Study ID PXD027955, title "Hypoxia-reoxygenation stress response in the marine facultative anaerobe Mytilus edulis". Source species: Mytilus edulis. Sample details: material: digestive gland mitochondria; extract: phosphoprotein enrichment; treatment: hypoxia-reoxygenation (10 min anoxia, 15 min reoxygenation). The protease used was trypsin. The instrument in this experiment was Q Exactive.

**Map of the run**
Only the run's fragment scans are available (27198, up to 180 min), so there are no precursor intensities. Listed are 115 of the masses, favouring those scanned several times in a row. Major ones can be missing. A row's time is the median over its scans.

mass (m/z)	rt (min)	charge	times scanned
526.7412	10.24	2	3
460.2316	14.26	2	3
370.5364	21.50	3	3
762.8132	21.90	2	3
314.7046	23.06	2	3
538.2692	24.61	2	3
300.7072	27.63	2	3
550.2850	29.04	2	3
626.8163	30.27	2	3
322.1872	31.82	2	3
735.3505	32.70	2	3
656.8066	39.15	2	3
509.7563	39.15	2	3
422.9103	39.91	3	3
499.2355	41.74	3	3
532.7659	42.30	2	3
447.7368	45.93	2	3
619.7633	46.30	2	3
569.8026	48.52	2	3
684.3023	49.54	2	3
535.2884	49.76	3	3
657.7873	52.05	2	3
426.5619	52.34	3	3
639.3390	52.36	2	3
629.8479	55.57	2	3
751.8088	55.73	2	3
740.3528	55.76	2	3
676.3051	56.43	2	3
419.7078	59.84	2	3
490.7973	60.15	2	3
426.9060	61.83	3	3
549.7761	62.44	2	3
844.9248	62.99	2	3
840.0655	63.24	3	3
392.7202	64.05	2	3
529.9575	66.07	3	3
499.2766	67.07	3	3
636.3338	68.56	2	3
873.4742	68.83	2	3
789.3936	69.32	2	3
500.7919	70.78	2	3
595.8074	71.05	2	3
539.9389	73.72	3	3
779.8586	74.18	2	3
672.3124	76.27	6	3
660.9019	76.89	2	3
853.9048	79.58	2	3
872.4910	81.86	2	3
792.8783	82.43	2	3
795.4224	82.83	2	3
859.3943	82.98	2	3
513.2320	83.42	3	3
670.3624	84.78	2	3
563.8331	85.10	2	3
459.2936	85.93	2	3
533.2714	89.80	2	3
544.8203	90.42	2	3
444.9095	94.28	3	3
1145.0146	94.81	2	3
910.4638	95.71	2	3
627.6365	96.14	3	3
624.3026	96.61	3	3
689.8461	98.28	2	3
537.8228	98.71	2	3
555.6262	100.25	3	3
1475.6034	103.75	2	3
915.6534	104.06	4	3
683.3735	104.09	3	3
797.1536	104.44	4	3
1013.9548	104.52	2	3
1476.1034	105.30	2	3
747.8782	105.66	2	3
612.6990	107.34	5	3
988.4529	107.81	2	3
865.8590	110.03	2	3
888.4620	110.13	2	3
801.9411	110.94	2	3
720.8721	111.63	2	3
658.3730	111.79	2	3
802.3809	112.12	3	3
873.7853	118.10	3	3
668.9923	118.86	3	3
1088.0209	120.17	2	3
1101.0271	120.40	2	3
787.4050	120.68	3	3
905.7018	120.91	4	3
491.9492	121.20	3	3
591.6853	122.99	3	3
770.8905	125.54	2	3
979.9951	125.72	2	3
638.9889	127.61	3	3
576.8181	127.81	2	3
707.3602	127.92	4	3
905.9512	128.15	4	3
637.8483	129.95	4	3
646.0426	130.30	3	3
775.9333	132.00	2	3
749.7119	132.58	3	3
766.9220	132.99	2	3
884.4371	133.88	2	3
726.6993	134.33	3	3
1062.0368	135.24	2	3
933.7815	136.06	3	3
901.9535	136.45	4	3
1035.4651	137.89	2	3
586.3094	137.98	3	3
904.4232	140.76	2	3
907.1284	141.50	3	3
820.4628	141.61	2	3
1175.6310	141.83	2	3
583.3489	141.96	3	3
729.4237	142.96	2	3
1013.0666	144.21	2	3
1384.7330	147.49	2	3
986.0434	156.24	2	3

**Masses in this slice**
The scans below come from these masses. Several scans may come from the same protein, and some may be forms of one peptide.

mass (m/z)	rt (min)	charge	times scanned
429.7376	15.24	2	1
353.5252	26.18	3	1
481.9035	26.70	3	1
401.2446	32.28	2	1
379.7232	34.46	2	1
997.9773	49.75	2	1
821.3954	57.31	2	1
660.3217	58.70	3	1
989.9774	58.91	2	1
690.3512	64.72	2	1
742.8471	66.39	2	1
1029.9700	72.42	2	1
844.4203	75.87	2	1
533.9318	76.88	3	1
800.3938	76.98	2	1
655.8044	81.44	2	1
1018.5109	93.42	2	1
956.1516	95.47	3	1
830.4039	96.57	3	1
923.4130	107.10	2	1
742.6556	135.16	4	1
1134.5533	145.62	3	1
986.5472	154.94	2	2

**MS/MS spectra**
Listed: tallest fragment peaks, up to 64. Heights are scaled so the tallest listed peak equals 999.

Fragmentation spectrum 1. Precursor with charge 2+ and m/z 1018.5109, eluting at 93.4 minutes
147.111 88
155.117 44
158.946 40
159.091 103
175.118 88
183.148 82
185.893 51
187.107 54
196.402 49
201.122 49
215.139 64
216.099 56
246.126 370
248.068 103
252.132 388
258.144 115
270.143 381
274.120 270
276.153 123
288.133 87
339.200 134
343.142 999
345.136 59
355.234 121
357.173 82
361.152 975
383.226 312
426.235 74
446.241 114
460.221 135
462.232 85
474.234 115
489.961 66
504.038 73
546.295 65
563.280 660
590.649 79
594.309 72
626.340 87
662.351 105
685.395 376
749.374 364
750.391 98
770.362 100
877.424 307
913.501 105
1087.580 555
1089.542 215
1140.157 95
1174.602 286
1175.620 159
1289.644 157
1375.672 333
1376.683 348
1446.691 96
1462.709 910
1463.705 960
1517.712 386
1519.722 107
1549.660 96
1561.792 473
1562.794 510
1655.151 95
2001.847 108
Putative peptide: LSC[Carbamidomethyl]IVSSNSPIQSVTWEK at M+1 (confident, 99%)
Fragment ions:
- y1, 147.111
- y2, 276.153
- y3, 462.232
- y4, 563.280
- y5, 662.351
- y6, 749.374
- y7, 877.424
- y9, 1087.580
- y10, 1174.602
- y12, 1375.672
- y13, 1462.709
- y14, 1561.792
- b2, 201.122
- b3, 361.152
- b4, 474.234
- y2-H2O, 258.144
- b3-H2O, 343.142
- a4, 446.241
- VS internal, 187.107
- C[Carbamidomethyl]I-CO internal, 246.126
- SC[Carbamidomethyl] internal, 248.068
- C[Carbamidomethyl]I internal, 274.120
- TW internal, 288.133
- PIQ internal, 339.200
- SPIQ internal, 426.235
- SC[Carbamidomethyl]IV internal, 460.221
- imm. W, 159.091
- y12 isotope, 1376.683
- y13 isotope, 1463.705
- y14 isotope, 1562.794

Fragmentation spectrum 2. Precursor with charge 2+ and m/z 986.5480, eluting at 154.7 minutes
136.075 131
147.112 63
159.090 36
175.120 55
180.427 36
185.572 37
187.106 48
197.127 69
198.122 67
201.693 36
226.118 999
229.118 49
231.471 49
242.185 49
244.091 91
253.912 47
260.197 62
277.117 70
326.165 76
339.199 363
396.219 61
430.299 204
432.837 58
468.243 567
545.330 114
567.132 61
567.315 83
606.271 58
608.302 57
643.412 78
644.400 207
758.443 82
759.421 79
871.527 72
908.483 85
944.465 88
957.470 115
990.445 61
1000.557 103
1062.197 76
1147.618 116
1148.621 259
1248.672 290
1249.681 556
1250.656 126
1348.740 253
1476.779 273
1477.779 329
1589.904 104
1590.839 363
Putative peptide: no peptide assigned

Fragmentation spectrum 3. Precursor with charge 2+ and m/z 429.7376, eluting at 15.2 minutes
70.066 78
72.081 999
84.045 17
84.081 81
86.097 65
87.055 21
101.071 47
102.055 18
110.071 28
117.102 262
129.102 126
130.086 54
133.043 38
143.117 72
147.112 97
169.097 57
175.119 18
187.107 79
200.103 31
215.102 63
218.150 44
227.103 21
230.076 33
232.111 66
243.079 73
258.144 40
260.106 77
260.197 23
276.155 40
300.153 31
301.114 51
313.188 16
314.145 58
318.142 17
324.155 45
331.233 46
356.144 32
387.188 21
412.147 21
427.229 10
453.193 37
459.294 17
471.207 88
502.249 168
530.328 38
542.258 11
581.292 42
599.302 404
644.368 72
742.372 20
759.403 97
Putative peptide: VDNAQIAK (confident, 99%)
Fragment ions:
- y1, 147.112
- y2, 218.150
- y3, 331.233
- y4, 459.294
- y5, 530.328
- y6, 644.368
- y7, 759.403
- b2, 215.102
- y1-H2O, 129.102
- y1-NH3, 130.086
- y7-NH3, 742.372
- a2, 187.107
- AQ internal, 200.103
- DN internal, 230.076
- DNA internal, 301.114
- AQI internal, 313.188
- NAQ internal, 314.145
- NAQI internal, 427.229
- imm. V, 72.081
- imm. Q-NH3, 84.045
- imm. K-NH3, 84.081
- imm. L/I, 86.097
- imm. N, 87.055
- imm. Q, 101.071

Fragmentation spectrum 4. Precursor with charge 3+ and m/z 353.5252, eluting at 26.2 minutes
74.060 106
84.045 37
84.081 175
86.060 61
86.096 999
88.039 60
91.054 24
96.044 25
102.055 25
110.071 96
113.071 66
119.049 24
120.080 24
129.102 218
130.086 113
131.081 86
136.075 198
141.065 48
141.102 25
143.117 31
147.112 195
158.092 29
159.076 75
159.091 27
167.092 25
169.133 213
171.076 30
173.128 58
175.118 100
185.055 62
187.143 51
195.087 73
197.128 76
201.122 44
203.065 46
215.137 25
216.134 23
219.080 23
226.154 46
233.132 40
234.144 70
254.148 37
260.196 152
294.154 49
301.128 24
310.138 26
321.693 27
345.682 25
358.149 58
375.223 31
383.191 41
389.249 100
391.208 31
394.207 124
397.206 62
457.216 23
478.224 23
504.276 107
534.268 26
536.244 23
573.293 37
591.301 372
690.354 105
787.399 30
Putative peptide: GTLPVGHYSK (confident, 99%)
Fragment ions:
- y1, 147.112
- y1++, 74.060
- y2, 234.144
- y3, 397.206
- y4, 534.268
- y6, 690.354
- y6++, 345.682
- y7, 787.399
- y7++, 394.207
- b2, 159.076
- y1-H2O, 129.102
- y1-NH3, 130.086
- y2-H2O, 216.134
- b2-H2O, 141.065
- b3-H2O, 254.148
- a2, 131.081
- GH-CO internal, 167.092
- PV-CO internal, 169.133
- TL-CO internal, 187.143
- GH internal, 195.087
- PV internal, 197.128
- TL internal, 215.137
- VGH internal, 294.154
- HY internal, 301.128
- GHY internal, 358.149
- PVGH internal, 391.208
- VGHY internal, 457.216
- imm. K-NH3, 84.081
- imm. L/I, 86.096
- imm. H, 110.071
- imm. Y, 136.075

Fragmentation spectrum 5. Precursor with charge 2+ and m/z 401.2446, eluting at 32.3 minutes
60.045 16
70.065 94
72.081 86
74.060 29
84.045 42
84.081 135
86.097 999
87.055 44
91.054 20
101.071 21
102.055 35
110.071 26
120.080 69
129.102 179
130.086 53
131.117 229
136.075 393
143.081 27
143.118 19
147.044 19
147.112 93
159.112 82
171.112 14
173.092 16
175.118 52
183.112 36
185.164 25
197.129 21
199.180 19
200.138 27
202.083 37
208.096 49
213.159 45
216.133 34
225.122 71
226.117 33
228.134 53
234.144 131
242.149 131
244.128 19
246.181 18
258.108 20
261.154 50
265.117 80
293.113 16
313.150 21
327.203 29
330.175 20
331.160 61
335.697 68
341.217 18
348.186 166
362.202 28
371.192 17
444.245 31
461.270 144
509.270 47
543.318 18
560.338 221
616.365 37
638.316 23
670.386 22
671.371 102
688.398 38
Putative peptide: LQVLNSK (confident, 99%)
Fragment ions:
- y1, 147.112
- y2, 234.144
- y3, 348.186
- y4, 461.270
- y5, 560.338
- y6, 688.398
- b2, 242.149
- b3, 341.217
- y1-H2O, 129.102
- y1-NH3, 130.086
- y2-H2O, 216.133
- y3-H2O, 330.175
- y3-NH3, 331.160
- y4-NH3, 444.245
- y6-H2O, 670.386
- y6-NH3, 671.371
- y6-H2O++, 335.697
- b2-NH3, 225.122
- VL-CO internal, 185.164
- QV-CO internal, 200.138
- NS internal, 202.083
- VL internal, 213.159
- QV internal, 228.134
- VLN internal, 327.203
- imm. S, 60.045
- imm. V, 72.081
- imm. Q-NH3, 84.045
- imm. K-NH3, 84.081
- imm. L/I, 86.097
- imm. N, 87.055
- imm. Q, 101.071

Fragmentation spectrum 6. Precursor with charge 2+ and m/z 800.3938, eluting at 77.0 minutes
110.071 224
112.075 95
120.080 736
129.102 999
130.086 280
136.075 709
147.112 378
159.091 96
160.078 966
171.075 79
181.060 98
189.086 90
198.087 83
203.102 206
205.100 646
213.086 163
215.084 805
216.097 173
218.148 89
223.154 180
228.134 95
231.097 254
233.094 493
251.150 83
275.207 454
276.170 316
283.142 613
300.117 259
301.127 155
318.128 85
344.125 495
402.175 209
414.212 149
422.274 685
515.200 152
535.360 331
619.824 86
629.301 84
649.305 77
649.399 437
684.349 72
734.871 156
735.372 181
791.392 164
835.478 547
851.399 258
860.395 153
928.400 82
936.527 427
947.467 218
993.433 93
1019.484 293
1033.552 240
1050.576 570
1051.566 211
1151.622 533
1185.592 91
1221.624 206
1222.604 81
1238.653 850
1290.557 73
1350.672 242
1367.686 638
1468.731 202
Putative peptide: MTESTNTWNIFKK (confident, 99%)
Fragment ions:
- y1, 147.112
- y2, 275.207
- y3, 422.274
- y4, 535.360
- y5, 649.399
- y6, 835.478
- y7, 936.527
- y8, 1050.576
- y9, 1151.622
- y10, 1238.653
- y10++, 619.824
- y11, 1367.686
- y11++, 684.349
- y12, 1468.731
- y12++, 734.871
- b2, 233.094
- y1-H2O, 129.102
- y1-NH3, 130.086
- y8-NH3, 1033.552
- y10-NH3, 1221.624
- y11-NH3, 1350.672
- b2-H2O, 215.084
- b3-H2O, 344.125
- a2, 205.100
- parent-H2O++, 791.392
- ST-H2O internal, 171.075
- ST internal, 189.086
- TN-H2O internal, 198.087
- TE-CO internal, 203.102
- TE-H2O internal, 213.086
- TN internal, 216.097
- NI internal, 228.134
- TE internal, 231.097
- FK internal, 276.170
- TES-H2O internal, 300.117
- WN internal, 301.127
- TES internal, 318.128
- NTW internal, 402.175
- WNI internal, 414.212
- imm. F, 120.080
- imm. W, 159.091
- y12++ isotope, 735.372

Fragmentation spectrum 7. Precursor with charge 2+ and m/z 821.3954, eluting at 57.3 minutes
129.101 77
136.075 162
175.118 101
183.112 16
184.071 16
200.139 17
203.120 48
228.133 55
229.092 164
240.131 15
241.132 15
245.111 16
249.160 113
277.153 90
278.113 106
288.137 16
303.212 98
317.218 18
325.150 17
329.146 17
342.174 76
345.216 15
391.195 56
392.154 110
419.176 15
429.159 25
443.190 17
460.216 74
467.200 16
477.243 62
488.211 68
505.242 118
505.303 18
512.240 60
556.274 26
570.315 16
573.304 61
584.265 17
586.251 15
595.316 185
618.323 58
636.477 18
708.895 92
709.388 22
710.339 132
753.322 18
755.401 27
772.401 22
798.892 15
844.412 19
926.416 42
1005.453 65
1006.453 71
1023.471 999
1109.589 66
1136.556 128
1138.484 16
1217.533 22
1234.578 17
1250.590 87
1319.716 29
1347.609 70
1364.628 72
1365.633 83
Putative peptide: IYNNLPTDDYEKR at M+1 (confident, 99%)
Fragment ions:
- y1, 175.118
- y2, 303.212
- y4, 595.316
- y5, 710.339
- y7, 926.416
- y8, 1023.471
- y8++, 512.240
- y9, 1136.556
- y10, 1250.590
- y11, 1364.628
- b2, 277.153
- b3, 391.195
- b4, 505.242
- b5, 618.323
- y8-H2O, 1005.453
- y8-NH3, 1006.453
- y11-NH3, 1347.609
- b4-NH3, 488.211
- a2, 249.160
- a4, 477.243
- NL-CO internal, 200.139
- NL internal, 228.133
- NN internal, 229.092
- YN internal, 278.113
- NNL internal, 342.174
- YNN internal, 392.154
- PTDD internal, 429.159
- imm. Y, 136.075
- y11 isotope, 1365.633

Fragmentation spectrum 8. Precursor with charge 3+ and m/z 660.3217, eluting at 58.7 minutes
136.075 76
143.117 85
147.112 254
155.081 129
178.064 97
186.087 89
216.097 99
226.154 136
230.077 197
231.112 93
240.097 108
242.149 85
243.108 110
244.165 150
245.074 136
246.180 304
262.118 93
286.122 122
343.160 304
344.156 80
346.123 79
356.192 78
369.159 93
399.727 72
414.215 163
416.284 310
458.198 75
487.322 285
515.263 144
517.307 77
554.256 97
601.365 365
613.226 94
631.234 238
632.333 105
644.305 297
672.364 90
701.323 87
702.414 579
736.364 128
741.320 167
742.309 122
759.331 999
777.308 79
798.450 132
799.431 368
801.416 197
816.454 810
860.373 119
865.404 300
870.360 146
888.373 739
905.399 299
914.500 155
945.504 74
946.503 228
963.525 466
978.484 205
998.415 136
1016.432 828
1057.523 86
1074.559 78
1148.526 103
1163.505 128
Putative peptide: KPGMTEDEQFNTNAGIVK (confident, 99%)
Fragment ions:
- y1, 147.112
- y2, 246.180
- y4, 416.284
- y5, 487.322
- y5++, 244.165
- y6, 601.365
- y7, 702.414
- y8, 816.454
- y9, 963.525
- b2, 226.154
- b4, 414.215
- b5, 515.263
- b6, 644.305
- b7, 759.331
- b8, 888.373
- b9, 1016.432
- b10, 1163.505
- y8-H2O, 798.450
- y8-NH3, 799.431
- y8-H2O++, 399.727
- y9-H2O, 945.504
- y9-NH3, 946.503
- y10-NH3, 1074.559
- b7-H2O, 741.320
- b7-NH3, 742.309
- b8-H2O, 870.360
- b9-H2O, 998.415
- a8, 860.373
- PG internal, 155.081
- NA internal, 186.087
- NT internal, 216.097
- AGI internal, 242.149
- NAG internal, 243.108
- ED internal, 245.074
- FN internal, 262.118
- PGM internal, 286.122
- TNAG internal, 344.156
- TED internal, 346.123
- NAGI internal, 356.192
- PGMTED internal, 631.234

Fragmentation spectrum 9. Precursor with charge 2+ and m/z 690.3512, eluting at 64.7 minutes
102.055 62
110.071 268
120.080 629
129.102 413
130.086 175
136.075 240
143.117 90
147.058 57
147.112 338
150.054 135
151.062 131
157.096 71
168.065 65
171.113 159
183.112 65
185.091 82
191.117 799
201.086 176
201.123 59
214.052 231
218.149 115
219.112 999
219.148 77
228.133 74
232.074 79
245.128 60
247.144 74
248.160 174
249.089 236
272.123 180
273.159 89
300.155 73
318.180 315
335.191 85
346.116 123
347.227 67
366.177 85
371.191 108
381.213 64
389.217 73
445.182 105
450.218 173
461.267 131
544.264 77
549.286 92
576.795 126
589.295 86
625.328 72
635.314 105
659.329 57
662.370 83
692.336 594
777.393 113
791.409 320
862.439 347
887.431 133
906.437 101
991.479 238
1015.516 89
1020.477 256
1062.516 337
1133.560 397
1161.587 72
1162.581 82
Putative peptide: AFVAEAVGC[Propionamide]NVTK (probable, 90%)
Fragment ions:
- y1, 147.112
- y2, 248.160
- y3, 347.227
- y4, 461.267
- y5, 635.314
- y6, 692.336
- y7, 791.409
- y8, 862.439
- y9, 991.479
- y10, 1062.516
- y11, 1161.587
- b2, 219.112
- b3, 318.180
- b4, 389.217
- b6, 589.295
- y1-H2O, 129.102
- y1-NH3, 130.086
- a2, 191.117
- VA-CO internal, 143.117
- VG internal, 157.096
- VA internal, 171.113
- VT-H2O internal, 183.112
- AE internal, 201.086
- VT internal, 201.123
- FV-CO internal, 219.148
- AVG internal, 228.133
- GC[Propionamide] internal, 232.074
- FV internal, 247.144
- AEA internal, 272.123
- VAE internal, 300.155
- GC[Propionamide]N internal, 346.116
- VAEA internal, 371.191
- VGC[Propionamide]N internal, 445.182
- imm. E, 102.055
- imm. F, 120.080
- y11 isotope, 1162.581

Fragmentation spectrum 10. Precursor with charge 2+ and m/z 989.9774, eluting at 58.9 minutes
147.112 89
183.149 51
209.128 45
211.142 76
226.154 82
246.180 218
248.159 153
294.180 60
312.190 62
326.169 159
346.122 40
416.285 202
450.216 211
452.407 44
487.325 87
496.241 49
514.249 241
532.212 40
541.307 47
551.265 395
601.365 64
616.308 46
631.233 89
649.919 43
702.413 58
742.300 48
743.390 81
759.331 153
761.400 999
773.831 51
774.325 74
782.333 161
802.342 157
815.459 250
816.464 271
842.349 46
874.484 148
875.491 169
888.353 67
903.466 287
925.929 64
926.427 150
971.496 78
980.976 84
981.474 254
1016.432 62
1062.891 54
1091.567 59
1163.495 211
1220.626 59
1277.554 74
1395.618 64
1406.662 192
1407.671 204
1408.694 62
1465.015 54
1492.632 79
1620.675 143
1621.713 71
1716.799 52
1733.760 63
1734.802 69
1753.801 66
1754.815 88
Same neutral mass as scan 8, at another charge and at about the same time. Recurring here: scan 8's b10, y1, y2, y4, y5, y6, y7 and y8.
Putative peptide: KPGMTEDEQFNTNAGIVK (confident, 99%)
Fragment ions:
- y1, 147.112
- y2, 246.180
- y4, 416.285
- y5, 487.325
- y6, 601.365
- y7, 702.413
- y8, 816.464
- y10, 1091.567
- y11, 1220.626
- y16, 1753.801
- y17++, 925.929
- b2, 226.154
- b7, 759.331
- b9, 1016.432
- b10, 1163.495
- b11, 1277.554
- b13, 1492.632
- b14++, 782.333
- b15, 1620.675
- b16, 1733.760
- b2-NH3, 209.128
- b7-NH3, 742.300
- b14-NH3++, 773.831
- b15-NH3++, 802.342
- parent-H2O++, 980.976
- parent-NH3++, 981.474
- TED internal, 346.122
- PGMTED internal, 631.233
- y16 isotope, 1754.815

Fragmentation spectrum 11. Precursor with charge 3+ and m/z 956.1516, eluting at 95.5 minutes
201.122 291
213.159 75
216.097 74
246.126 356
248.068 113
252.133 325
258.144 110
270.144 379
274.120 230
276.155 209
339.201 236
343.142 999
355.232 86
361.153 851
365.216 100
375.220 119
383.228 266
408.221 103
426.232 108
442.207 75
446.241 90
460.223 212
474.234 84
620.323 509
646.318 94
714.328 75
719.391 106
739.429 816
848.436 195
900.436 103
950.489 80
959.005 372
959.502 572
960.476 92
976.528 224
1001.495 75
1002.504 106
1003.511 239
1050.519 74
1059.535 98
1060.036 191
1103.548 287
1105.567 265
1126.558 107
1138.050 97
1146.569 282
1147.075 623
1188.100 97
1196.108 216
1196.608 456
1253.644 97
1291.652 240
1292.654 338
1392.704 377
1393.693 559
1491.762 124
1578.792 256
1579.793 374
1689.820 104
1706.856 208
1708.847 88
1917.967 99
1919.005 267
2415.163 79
Putative peptide: LSC[Carbamidomethyl]IVSSNSPIQSVTWEKEVGSTVEK at M+2 (likely, 75%) / LSC[Carbamidomethyl]IVSSN[Deamidated]SPIQSVTWEKEVGSTVEK at M+1 (unlikely, 20%)
A deamidated peptide is hard to tell from a heavier isotope of the unmodified one.
Fragment ions (best match):
- y2, 276.155
- y3, 375.220
- y6, 620.323
- y7, 719.391
- y8, 848.436
- y9, 976.528
- y10, 1105.567
- y11, 1291.652
- y11++, 646.318
- y12, 1392.704
- y13, 1491.762
- y14, 1578.792
- y15, 1706.856
- y17++, 959.005
- y18++, 1002.504
- y19++, 1059.535
- y21++, 1146.569
- y22++, 1196.108
- b2, 201.122
- b3, 361.153
- b4, 474.234
- y2-H2O, 258.144
- y9-NH3, 959.502
- y15-NH3, 1689.820
- y17-NH3++, 950.489
- y19-H2O++, 1050.519
- y21-NH3++, 1138.050
- b3-H2O, 343.142
- a4, 446.241
- IV internal, 213.159
- QS internal, 216.097
- C[Carbamidomethyl]I-CO internal, 246.126
- SC[Carbamidomethyl] internal, 248.068
- C[Carbamidomethyl]I internal, 274.120
- PIQ internal, 339.201
- SPIQ internal, 426.232
- SC[Carbamidomethyl]IV internal, 460.223
- y19++ isotope, 1060.036
- y21++ isotope, 1147.075
- y22++ isotope, 1196.608
- y11 isotope, 1292.654
- y14 isotope, 1579.793

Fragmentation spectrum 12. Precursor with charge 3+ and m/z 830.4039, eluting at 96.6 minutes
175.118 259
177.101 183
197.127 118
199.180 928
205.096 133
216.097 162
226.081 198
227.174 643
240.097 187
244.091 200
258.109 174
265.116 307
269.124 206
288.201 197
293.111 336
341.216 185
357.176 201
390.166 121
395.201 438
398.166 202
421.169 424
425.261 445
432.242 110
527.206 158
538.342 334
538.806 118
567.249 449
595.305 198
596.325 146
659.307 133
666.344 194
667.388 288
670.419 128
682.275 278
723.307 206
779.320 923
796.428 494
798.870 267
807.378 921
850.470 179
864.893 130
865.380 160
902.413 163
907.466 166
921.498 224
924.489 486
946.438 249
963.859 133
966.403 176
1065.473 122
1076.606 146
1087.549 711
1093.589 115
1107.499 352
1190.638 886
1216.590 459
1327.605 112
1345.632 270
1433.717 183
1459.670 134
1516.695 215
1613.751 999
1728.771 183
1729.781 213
Putative peptide: IIYEQIDPGNEEYQEEIHLR at M+1 (confident, 98%)
Fragment ions:
- y1, 175.118
- y2, 288.201
- y3, 425.261
- y4, 538.342
- y5, 667.388
- y6, 796.428
- y7, 924.489
- y8, 1087.549
- y9, 1216.590
- y10, 1345.632
- y11, 1459.670
- y12, 1516.695
- y13, 1613.751
- y13++, 807.378
- y14, 1728.771
- y14++, 864.893
- b2, 227.174
- y7-NH3, 907.466
- y13-NH3++, 798.870
- a2, 199.180
- NE-CO internal, 216.097
- NE-H2O internal, 226.081
- EQ-H2O internal, 240.097
- NE internal, 244.091
- EQ internal, 258.109
- YE-CO internal, 265.116
- PGN internal, 269.124
- YE internal, 293.111
- QID internal, 357.176
- PGNE internal, 398.166
- YEQ internal, 421.169
- PGNEE internal, 527.206
- y14 isotope, 1729.781

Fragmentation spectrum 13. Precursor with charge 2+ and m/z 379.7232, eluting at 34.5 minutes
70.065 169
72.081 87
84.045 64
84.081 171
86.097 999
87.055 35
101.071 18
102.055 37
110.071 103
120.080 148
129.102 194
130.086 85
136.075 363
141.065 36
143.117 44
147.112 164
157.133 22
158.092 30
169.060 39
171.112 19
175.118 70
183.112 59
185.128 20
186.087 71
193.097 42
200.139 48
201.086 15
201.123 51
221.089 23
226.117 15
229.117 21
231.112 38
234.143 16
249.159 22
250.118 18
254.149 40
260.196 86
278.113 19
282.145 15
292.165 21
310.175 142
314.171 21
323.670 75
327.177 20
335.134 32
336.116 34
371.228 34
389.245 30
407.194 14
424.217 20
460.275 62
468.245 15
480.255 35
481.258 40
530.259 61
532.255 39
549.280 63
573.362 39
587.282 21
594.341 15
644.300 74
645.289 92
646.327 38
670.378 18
Putative peptide: ANIAELK (confident, 99%)
Fragment ions:
- y1, 147.112
- y2, 260.196
- y4, 460.275
- y5, 573.362
- b2, 186.087
- y1-H2O, 129.102
- y1-NH3, 130.086
- y3-H2O, 371.228
- y6-NH3, 670.378
- b2-NH3, 169.060
- b3-NH3, 282.145
- a2, 158.092
- IAE internal, 314.171
- imm. E-H2O, 84.045
- imm. K-NH3, 84.081
- imm. L/I, 86.097
- imm. N, 87.055
- imm. E, 102.055

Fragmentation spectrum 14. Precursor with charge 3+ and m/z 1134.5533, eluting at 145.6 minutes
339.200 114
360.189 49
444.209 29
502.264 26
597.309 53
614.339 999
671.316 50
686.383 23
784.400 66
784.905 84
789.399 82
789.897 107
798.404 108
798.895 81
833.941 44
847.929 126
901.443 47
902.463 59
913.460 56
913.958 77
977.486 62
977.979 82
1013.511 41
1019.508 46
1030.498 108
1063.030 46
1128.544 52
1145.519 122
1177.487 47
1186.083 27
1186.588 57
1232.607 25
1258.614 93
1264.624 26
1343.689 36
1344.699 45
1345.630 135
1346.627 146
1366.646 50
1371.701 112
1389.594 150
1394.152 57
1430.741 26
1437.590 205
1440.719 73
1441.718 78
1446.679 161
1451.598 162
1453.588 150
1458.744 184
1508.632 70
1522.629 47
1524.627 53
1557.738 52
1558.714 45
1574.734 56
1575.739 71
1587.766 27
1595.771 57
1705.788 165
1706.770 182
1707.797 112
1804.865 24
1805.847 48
Putative peptide: NLSEILSDRETISHVMQTSLDEATDPWGVR at M+2 (possible, 60%) / NLSEILSDRETISHVMQ[Deamidated]TSLDEATDPWGVR at M+1 (unlikely, 30%)
A deamidated peptide is hard to tell from a heavier isotope of the unmodified one.
Fragment ions (best match):
- y5, 614.339
- y8, 901.443
- y9, 1030.498
- y10, 1145.519
- y12, 1345.630
- y13, 1446.679
- y14, 1574.734
- y15, 1705.788
- y16, 1804.865
- y22++, 1264.624
- b4, 444.209
- b11, 1258.614
- b12, 1371.701
- b13, 1458.744
- b14, 1595.771
- b14++, 798.404
- b15++, 847.929
- b16++, 913.460
- b17++, 977.486
- y5-NH3, 597.309
- y14-NH3, 1557.738
- b13-H2O, 1440.719
- b13-NH3, 1441.718
- b14-H2O++, 789.399
- b14-NH3++, 789.897
- b18-NH3++, 1019.508
- b19-NH3++, 1063.030
- a13, 1430.741
- b16++ isotope, 913.958
- b17++ isotope, 977.979
- y12 isotope, 1346.627
- y14 isotope, 1575.739

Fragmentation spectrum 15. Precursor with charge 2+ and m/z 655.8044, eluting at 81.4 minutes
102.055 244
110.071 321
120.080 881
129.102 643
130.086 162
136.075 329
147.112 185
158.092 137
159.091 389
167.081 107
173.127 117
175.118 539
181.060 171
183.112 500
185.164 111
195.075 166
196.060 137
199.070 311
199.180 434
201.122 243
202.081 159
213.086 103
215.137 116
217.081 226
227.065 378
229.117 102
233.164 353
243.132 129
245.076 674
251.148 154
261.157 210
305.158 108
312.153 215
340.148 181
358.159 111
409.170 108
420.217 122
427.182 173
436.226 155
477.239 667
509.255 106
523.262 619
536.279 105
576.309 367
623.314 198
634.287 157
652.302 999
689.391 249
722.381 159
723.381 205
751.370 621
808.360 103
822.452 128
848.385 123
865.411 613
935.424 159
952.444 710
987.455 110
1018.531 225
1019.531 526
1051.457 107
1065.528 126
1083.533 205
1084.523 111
Putative peptide: EDLSNVESNFR at M+1 (confident, 99%)
Fragment ions:
- y1, 175.118
- y3, 436.226
- y4, 523.262
- y5, 652.302
- y6, 751.370
- y7, 865.411
- y8, 952.444
- y9, 1065.528
- b2, 245.076
- b3, 358.159
- y1-NH3, 158.092
- y2-NH3, 305.158
- y5-H2O, 634.287
- y7-NH3, 848.385
- y8-NH3, 935.424
- b2-H2O, 227.065
- b3-H2O, 340.148
- b4-H2O, 427.182
- a1, 102.055
- a2, 217.081
- LS-CO internal, 173.127
- LS-H2O internal, 183.112
- LS internal, 201.122
- SN internal, 202.081
- DL internal, 229.117
- imm. F, 120.080

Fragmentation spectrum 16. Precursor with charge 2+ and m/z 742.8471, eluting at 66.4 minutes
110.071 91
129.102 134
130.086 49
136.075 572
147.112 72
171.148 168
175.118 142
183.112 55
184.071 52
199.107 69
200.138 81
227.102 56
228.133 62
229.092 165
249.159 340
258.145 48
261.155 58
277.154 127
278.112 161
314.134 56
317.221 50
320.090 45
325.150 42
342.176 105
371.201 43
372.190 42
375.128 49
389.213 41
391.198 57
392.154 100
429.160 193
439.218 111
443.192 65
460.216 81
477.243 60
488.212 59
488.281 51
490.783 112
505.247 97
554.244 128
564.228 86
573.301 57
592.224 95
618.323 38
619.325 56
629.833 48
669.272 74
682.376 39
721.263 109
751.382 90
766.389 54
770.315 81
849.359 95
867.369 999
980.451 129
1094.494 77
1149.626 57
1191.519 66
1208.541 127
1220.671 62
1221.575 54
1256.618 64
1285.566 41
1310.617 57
Putative peptide: IYNNLPTDDYEK (confident, 99%)
Fragment ions:
- y1, 147.112
- y3, 439.218
- y4, 554.244
- y5, 669.272
- y6, 770.315
- y7, 867.369
- y8, 980.451
- y9, 1094.494
- y10, 1208.541
- b2, 277.154
- b3, 391.198
- b5, 618.323
- y1-H2O, 129.102
- y1-NH3, 130.086
- y2-H2O, 258.145
- y7-H2O, 849.359
- b4-NH3, 488.212
- b10-H2O, 1191.519
- a2, 249.159
- PT internal, 199.107
- NL-CO internal, 200.138
- NL internal, 228.133
- NN internal, 229.092
- YN internal, 278.112
- PTD internal, 314.134
- NNL internal, 342.176
- YNN internal, 392.154
- PTDD internal, 429.160
- PTDDY internal, 592.224
- PTDDYE internal, 721.263
- imm. Y, 136.075

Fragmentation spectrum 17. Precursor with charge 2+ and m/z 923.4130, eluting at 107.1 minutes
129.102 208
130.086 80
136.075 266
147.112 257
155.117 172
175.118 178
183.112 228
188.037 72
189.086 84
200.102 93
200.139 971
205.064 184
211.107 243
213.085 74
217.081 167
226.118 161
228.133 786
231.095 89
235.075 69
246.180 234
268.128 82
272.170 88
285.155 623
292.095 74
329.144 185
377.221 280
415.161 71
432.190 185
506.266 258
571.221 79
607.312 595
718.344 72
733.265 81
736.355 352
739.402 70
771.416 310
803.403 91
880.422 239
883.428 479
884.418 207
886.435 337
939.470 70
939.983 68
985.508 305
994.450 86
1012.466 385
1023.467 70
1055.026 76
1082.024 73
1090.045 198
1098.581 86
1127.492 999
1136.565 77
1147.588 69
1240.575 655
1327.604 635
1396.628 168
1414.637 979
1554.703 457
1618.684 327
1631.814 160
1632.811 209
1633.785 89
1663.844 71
Putative peptide: NLGM[Oxidation]SSLDEFETEMVK (confident, 99%)
Fragment ions:
- y1, 147.112
- y2, 246.180
- y3, 377.221
- y4, 506.266
- y5, 607.312
- y6, 736.355
- y7, 883.428
- y8, 1012.466
- y9, 1127.492
- y10, 1240.575
- y11, 1327.604
- y12, 1414.637
- y14, 1618.684
- b2, 228.133
- b3, 285.155
- b4, 432.190
- y1-H2O, 129.102
- y1-NH3, 130.086
- y6-H2O, 718.344
- y8-H2O, 994.450
- y12-H2O, 1396.628
- y14-CH4SO, 1554.703
- b2-NH3, 211.107
- b3-NH3, 268.128
- b4-NH3, 415.161
- a2, 200.139
- GM[Oxidation] internal, 205.064
- ET-H2O internal, 213.085
- ET internal, 231.095
- M[Oxidation]S internal, 235.075
- GM[Oxidation]S internal, 292.095

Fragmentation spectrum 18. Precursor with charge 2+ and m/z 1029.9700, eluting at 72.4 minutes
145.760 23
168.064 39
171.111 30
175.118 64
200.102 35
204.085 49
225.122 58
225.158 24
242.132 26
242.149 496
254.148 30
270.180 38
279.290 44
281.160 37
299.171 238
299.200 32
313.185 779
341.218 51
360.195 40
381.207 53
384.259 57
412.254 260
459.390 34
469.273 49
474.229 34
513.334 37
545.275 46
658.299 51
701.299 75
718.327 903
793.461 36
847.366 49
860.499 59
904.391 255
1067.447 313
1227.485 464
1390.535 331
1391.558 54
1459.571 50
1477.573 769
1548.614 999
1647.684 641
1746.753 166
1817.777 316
Putative peptide: IQAVVASYC[Carbamidomethyl]YGEPTC[Carbamidomethyl]GQR (confident, 99%)
Fragment ions:
- y1, 175.118
- y3, 360.195
- y6, 718.327
- y7, 847.366
- y8, 904.391
- y9, 1067.447
- y10, 1227.485
- y11, 1390.535
- y12, 1477.573
- y13, 1548.614
- y14, 1647.684
- y15, 1746.753
- y16, 1817.777
- b2, 242.149
- b3, 313.185
- b4, 412.254
- y6-NH3, 701.299
- y12-H2O, 1459.571
- b2-NH3, 225.122
- a4, 384.259
- AV internal, 171.111
- QA internal, 200.102
- AVV internal, 270.180
- QAV internal, 299.171
- AVVA internal, 341.218

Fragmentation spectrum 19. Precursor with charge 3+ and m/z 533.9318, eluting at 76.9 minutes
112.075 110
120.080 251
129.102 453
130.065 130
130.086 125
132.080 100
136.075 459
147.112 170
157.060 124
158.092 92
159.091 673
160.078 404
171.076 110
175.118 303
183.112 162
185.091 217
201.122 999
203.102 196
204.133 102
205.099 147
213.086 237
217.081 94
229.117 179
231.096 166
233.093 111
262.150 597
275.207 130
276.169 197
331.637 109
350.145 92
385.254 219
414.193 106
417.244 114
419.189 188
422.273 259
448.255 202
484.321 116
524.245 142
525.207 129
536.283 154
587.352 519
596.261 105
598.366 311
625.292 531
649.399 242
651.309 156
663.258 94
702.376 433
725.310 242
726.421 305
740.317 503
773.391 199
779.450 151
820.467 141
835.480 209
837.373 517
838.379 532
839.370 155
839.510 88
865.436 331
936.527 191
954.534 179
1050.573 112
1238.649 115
Same neutral mass as scan 6, at another charge and at about the same time. Shared peaks include scan 6's y1, y2, y3, y5, y6, y7, y8 and y10.
Putative peptide: MTESTNTWNIFKK (confident, 99%)
Fragment ions:
- y1, 147.112
- y2, 275.207
- y3, 422.273
- y5, 649.399
- y6, 835.480
- y7, 936.527
- y8, 1050.573
- y10, 1238.649
- b2, 233.093
- y1-H2O, 129.102
- y1-NH3, 130.086
- a2, 205.099
- imm. F, 120.080
- imm. W, 159.091

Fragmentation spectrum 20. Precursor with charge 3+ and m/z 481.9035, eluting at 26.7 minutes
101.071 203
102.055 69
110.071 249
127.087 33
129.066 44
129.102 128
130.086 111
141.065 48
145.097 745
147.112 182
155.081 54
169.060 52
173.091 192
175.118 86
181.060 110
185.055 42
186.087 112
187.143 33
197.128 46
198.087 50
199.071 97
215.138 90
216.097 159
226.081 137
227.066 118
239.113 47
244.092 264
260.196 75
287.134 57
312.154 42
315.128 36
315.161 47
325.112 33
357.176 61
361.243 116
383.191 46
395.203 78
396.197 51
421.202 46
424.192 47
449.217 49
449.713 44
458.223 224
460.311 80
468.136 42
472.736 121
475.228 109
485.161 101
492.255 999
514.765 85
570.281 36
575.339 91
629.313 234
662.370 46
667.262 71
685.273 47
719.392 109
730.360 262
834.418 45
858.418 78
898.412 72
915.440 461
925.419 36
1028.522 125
Putative peptide: TANEIGQTHPGYR (confident, 99%)
Fragment ions:
- y1, 175.118
- y3, 395.203
- y4, 492.255
- y5, 629.313
- y5++, 315.161
- y6, 730.360
- y7, 858.418
- y8, 915.440
- y8++, 458.223
- y9, 1028.522
- y9++, 514.765
- b2, 173.091
- b3, 287.134
- y4-NH3, 475.228
- y7-NH3++, 421.202
- y8-NH3, 898.412
- y8-H2O++, 449.217
- y8-NH3++, 449.713
- y10-H2O++, 570.281
- b2-H2O, 155.081
- a2, 145.097
- AN internal, 186.087
- NE-CO internal, 216.097
- NE-H2O internal, 226.081
- TH internal, 239.113
- NE internal, 244.092
- ANE internal, 315.128
- NEI internal, 357.176
- GQTH internal, 424.192
- imm. Q, 101.071
- imm. E, 102.055
- imm. H, 110.071

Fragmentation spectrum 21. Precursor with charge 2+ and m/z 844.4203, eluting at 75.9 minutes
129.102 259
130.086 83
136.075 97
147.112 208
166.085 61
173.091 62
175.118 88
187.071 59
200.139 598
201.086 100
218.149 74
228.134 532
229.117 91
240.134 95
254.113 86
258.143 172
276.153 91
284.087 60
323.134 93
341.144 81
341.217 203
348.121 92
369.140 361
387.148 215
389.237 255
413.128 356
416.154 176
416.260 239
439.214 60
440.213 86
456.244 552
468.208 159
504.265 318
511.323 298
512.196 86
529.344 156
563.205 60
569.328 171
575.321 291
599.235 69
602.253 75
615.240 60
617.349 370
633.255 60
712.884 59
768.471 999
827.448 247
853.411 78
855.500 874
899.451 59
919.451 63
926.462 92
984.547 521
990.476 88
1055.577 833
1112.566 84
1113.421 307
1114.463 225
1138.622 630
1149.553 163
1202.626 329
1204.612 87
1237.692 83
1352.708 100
Putative peptide: EAADVM[Oxidation]AESPAAIQLR (confident, 99%)
Fragment ions:
- y1, 175.118
- y3, 416.260
- y4, 529.344
- y7, 768.471
- y8, 855.500
- y9, 984.547
- y10, 1055.577
- y11, 1202.626
- b2, 201.086
- b4, 387.148
- b6, 633.255
- y11-CH4SO, 1138.622
- y12-CH4SO, 1237.692
- y13-CH4SO, 1352.708
- b3-H2O, 254.113
- b4-H2O, 369.140
- b5-H2O, 468.208
- b6-H2O, 615.240
- a2, 173.091
- PAA internal, 240.134
- M[Oxidation]AE internal, 348.121

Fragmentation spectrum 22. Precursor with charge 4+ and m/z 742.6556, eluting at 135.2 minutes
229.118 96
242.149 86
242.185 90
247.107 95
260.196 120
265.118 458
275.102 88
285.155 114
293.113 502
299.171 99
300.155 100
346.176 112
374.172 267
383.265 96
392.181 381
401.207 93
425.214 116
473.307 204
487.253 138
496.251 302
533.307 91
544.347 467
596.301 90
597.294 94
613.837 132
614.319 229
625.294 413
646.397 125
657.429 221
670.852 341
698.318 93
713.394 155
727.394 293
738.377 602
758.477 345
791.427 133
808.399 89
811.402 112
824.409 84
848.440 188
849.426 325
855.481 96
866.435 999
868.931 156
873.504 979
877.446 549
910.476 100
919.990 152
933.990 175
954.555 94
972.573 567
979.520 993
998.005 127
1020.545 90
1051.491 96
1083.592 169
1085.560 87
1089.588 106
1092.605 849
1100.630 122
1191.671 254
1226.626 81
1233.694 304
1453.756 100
Putative peptide: KVFASISDQLHNIQDGLQVDTLANVLK at M+1 (confident, 99%)
Fragment ions:
- y2, 260.196
- y4, 473.307
- y5, 544.347
- y6, 657.429
- y7, 758.477
- y8, 873.504
- y9, 972.573
- y10, 1100.630
- b5, 533.307
- b6, 646.397
- b8, 848.440
- b10, 1089.588
- b11++, 613.837
- b12++, 670.852
- b13++, 727.394
- b14++, 791.427
- b16++, 877.446
- b17++, 933.990
- b18++, 998.005
- y2-H2O, 242.185
- y9-H2O, 954.555
- y10-NH3, 1083.592
- b16-NH3++, 868.931
- ANV internal, 285.155
- GLQ internal, 299.171

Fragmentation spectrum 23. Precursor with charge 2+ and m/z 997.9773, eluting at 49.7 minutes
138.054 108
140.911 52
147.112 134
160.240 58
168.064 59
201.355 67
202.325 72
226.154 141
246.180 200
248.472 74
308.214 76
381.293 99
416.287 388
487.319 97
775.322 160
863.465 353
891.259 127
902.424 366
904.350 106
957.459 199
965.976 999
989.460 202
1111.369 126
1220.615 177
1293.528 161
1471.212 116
Compared with scan 8, the neutral mass is about 16.00 Da heavier. Recurring here: that scan's b2, y1, y2, y4 and y5. Shifted by that mass: scan 8's b7 to 775.322.
Putative peptide: KPGM[Oxidation]TEDEQFNTNAGIVK (probable, 90%)
Fragment ions:
- y1, 147.112
- y2, 246.180
- y4, 416.287
- y5, 487.319
- y11, 1220.615
- b2, 226.154
- b7, 775.322
- b11, 1293.528
- parent-CH4SO++, 965.976
- parent-NH3++, 989.460

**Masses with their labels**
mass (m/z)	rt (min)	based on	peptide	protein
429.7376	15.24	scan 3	VDNAQIAK	Uncharacterized protein (A0A8S3UDI1)
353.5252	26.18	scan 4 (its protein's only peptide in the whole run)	GTLPVGHYSK	Tetraspanin (A0A8S3QHF3) (rests on one peptide)
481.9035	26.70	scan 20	TANEIGQTHPGYR	Uncharacterized protein (A0A8S3UDI1)
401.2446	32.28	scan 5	LQVLNSK	Uncharacterized protein (A0A8S3UDI1)
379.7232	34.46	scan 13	ANIAELK	Uncharacterized protein (A0A8S3UDI1)
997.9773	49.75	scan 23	KPGM[Oxidation]TEDEQFNTNAGIVK	Malate dehydrogenase, mitochondrial (A0A8S3V8Q7)
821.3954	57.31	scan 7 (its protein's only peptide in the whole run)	IYNNLPTDDYEKR at M+1	Uncharacterized protein (A0A8S3QPY0) (rests on one peptide)
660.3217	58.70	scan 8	KPGMTEDEQFNTNAGIVK	Malate dehydrogenase, mitochondrial (A0A8S3V8Q7)
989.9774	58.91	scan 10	KPGMTEDEQFNTNAGIVK	Malate dehydrogenase, mitochondrial (A0A8S3V8Q7)
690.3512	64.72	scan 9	AFVAEAVGC[Propionamide]NVTK	Malate dehydrogenase, mitochondrial (A0A8S3V8Q7)
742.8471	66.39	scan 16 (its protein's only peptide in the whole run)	IYNNLPTDDYEK	Uncharacterized protein (A0A8S3QPY0) (rests on one peptide)
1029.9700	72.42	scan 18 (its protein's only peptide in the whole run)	IQAVVASYC[Carbamidomethyl]YGEPTC[Carbamidomethyl]GQR	SCP2 (A0A8S3SGH8) (rests on one peptide)
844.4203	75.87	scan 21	EAADVM[Oxidation]AESPAAIQLR	STOM (A0A8S3QC09)
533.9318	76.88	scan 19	MTESTNTWNIFKK	Uncharacterized protein (A0A8S3UDI1)
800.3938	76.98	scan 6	MTESTNTWNIFKK	Uncharacterized protein (A0A8S3UDI1)
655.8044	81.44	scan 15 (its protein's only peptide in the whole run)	EDLSNVESNFR at M+1	Uncharacterized protein (A0A8S3QPY0) (rests on one peptide)
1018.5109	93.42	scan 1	LSC[Carbamidomethyl]IVSSNSPIQSVTWEK at M+1	Uncharacterized protein (A0A8S3UDI1)
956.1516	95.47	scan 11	LSC[Carbamidomethyl]IVSSNSPIQSVTWEKEVGSTVEK at M+2 (uncertain)	Uncharacterized protein (A0A8S3UDI1)
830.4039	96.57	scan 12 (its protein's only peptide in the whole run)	IIYEQIDPGNEEYQEEIHLR at M+1	Uncharacterized protein (A0A8S3QPY0) (rests on one peptide)
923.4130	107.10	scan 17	NLGM[Oxidation]SSLDEFETEMVK	Malate dehydrogenase, mitochondrial (A0A8S3V8Q7)
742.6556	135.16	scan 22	KVFASISDQLHNIQDGLQVDTLANVLK at M+1	Uncharacterized protein (A0A8S3UDI1)
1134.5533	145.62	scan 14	NLSEILSDRETISHVMQTSLDEATDPWGVR at M+2 (uncertain)	STOM (A0A8S3QC09)
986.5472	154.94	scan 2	unknown	-

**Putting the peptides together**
- Scans 1, 3, 5, 6, 11, 13, 19, 20 and 22: 8 peptides of Uncharacterized protein (MEDL_51380, A0A8S3UDI1). These scans cover residues 518-543, 639-646, 685-697, 809-815, 909-915, 1007-1033 and 1573-1585 of its 1690 residues.
- Scans 7, 12, 15 and 16: 4 peptides of Uncharacterized protein (MEDL_13416, A0A8S3QPY0). These scans cover residues 92-102, 104-123 and 130-142 of its 161 residues.
- Scans 8, 9, 10, 17 and 23: 3 peptides of Malate dehydrogenase, mitochondrial (MEDL_62807, A0A8S3V8Q7). These scans cover residues 110-127, 184-196 and 306-321 of its 341 residues.
- Scans 14 and 21: 2 peptides of STOM (MEDL_7765, A0A8S3QC09). These scans cover residues 405-434 and 482-497 of its 540 residues.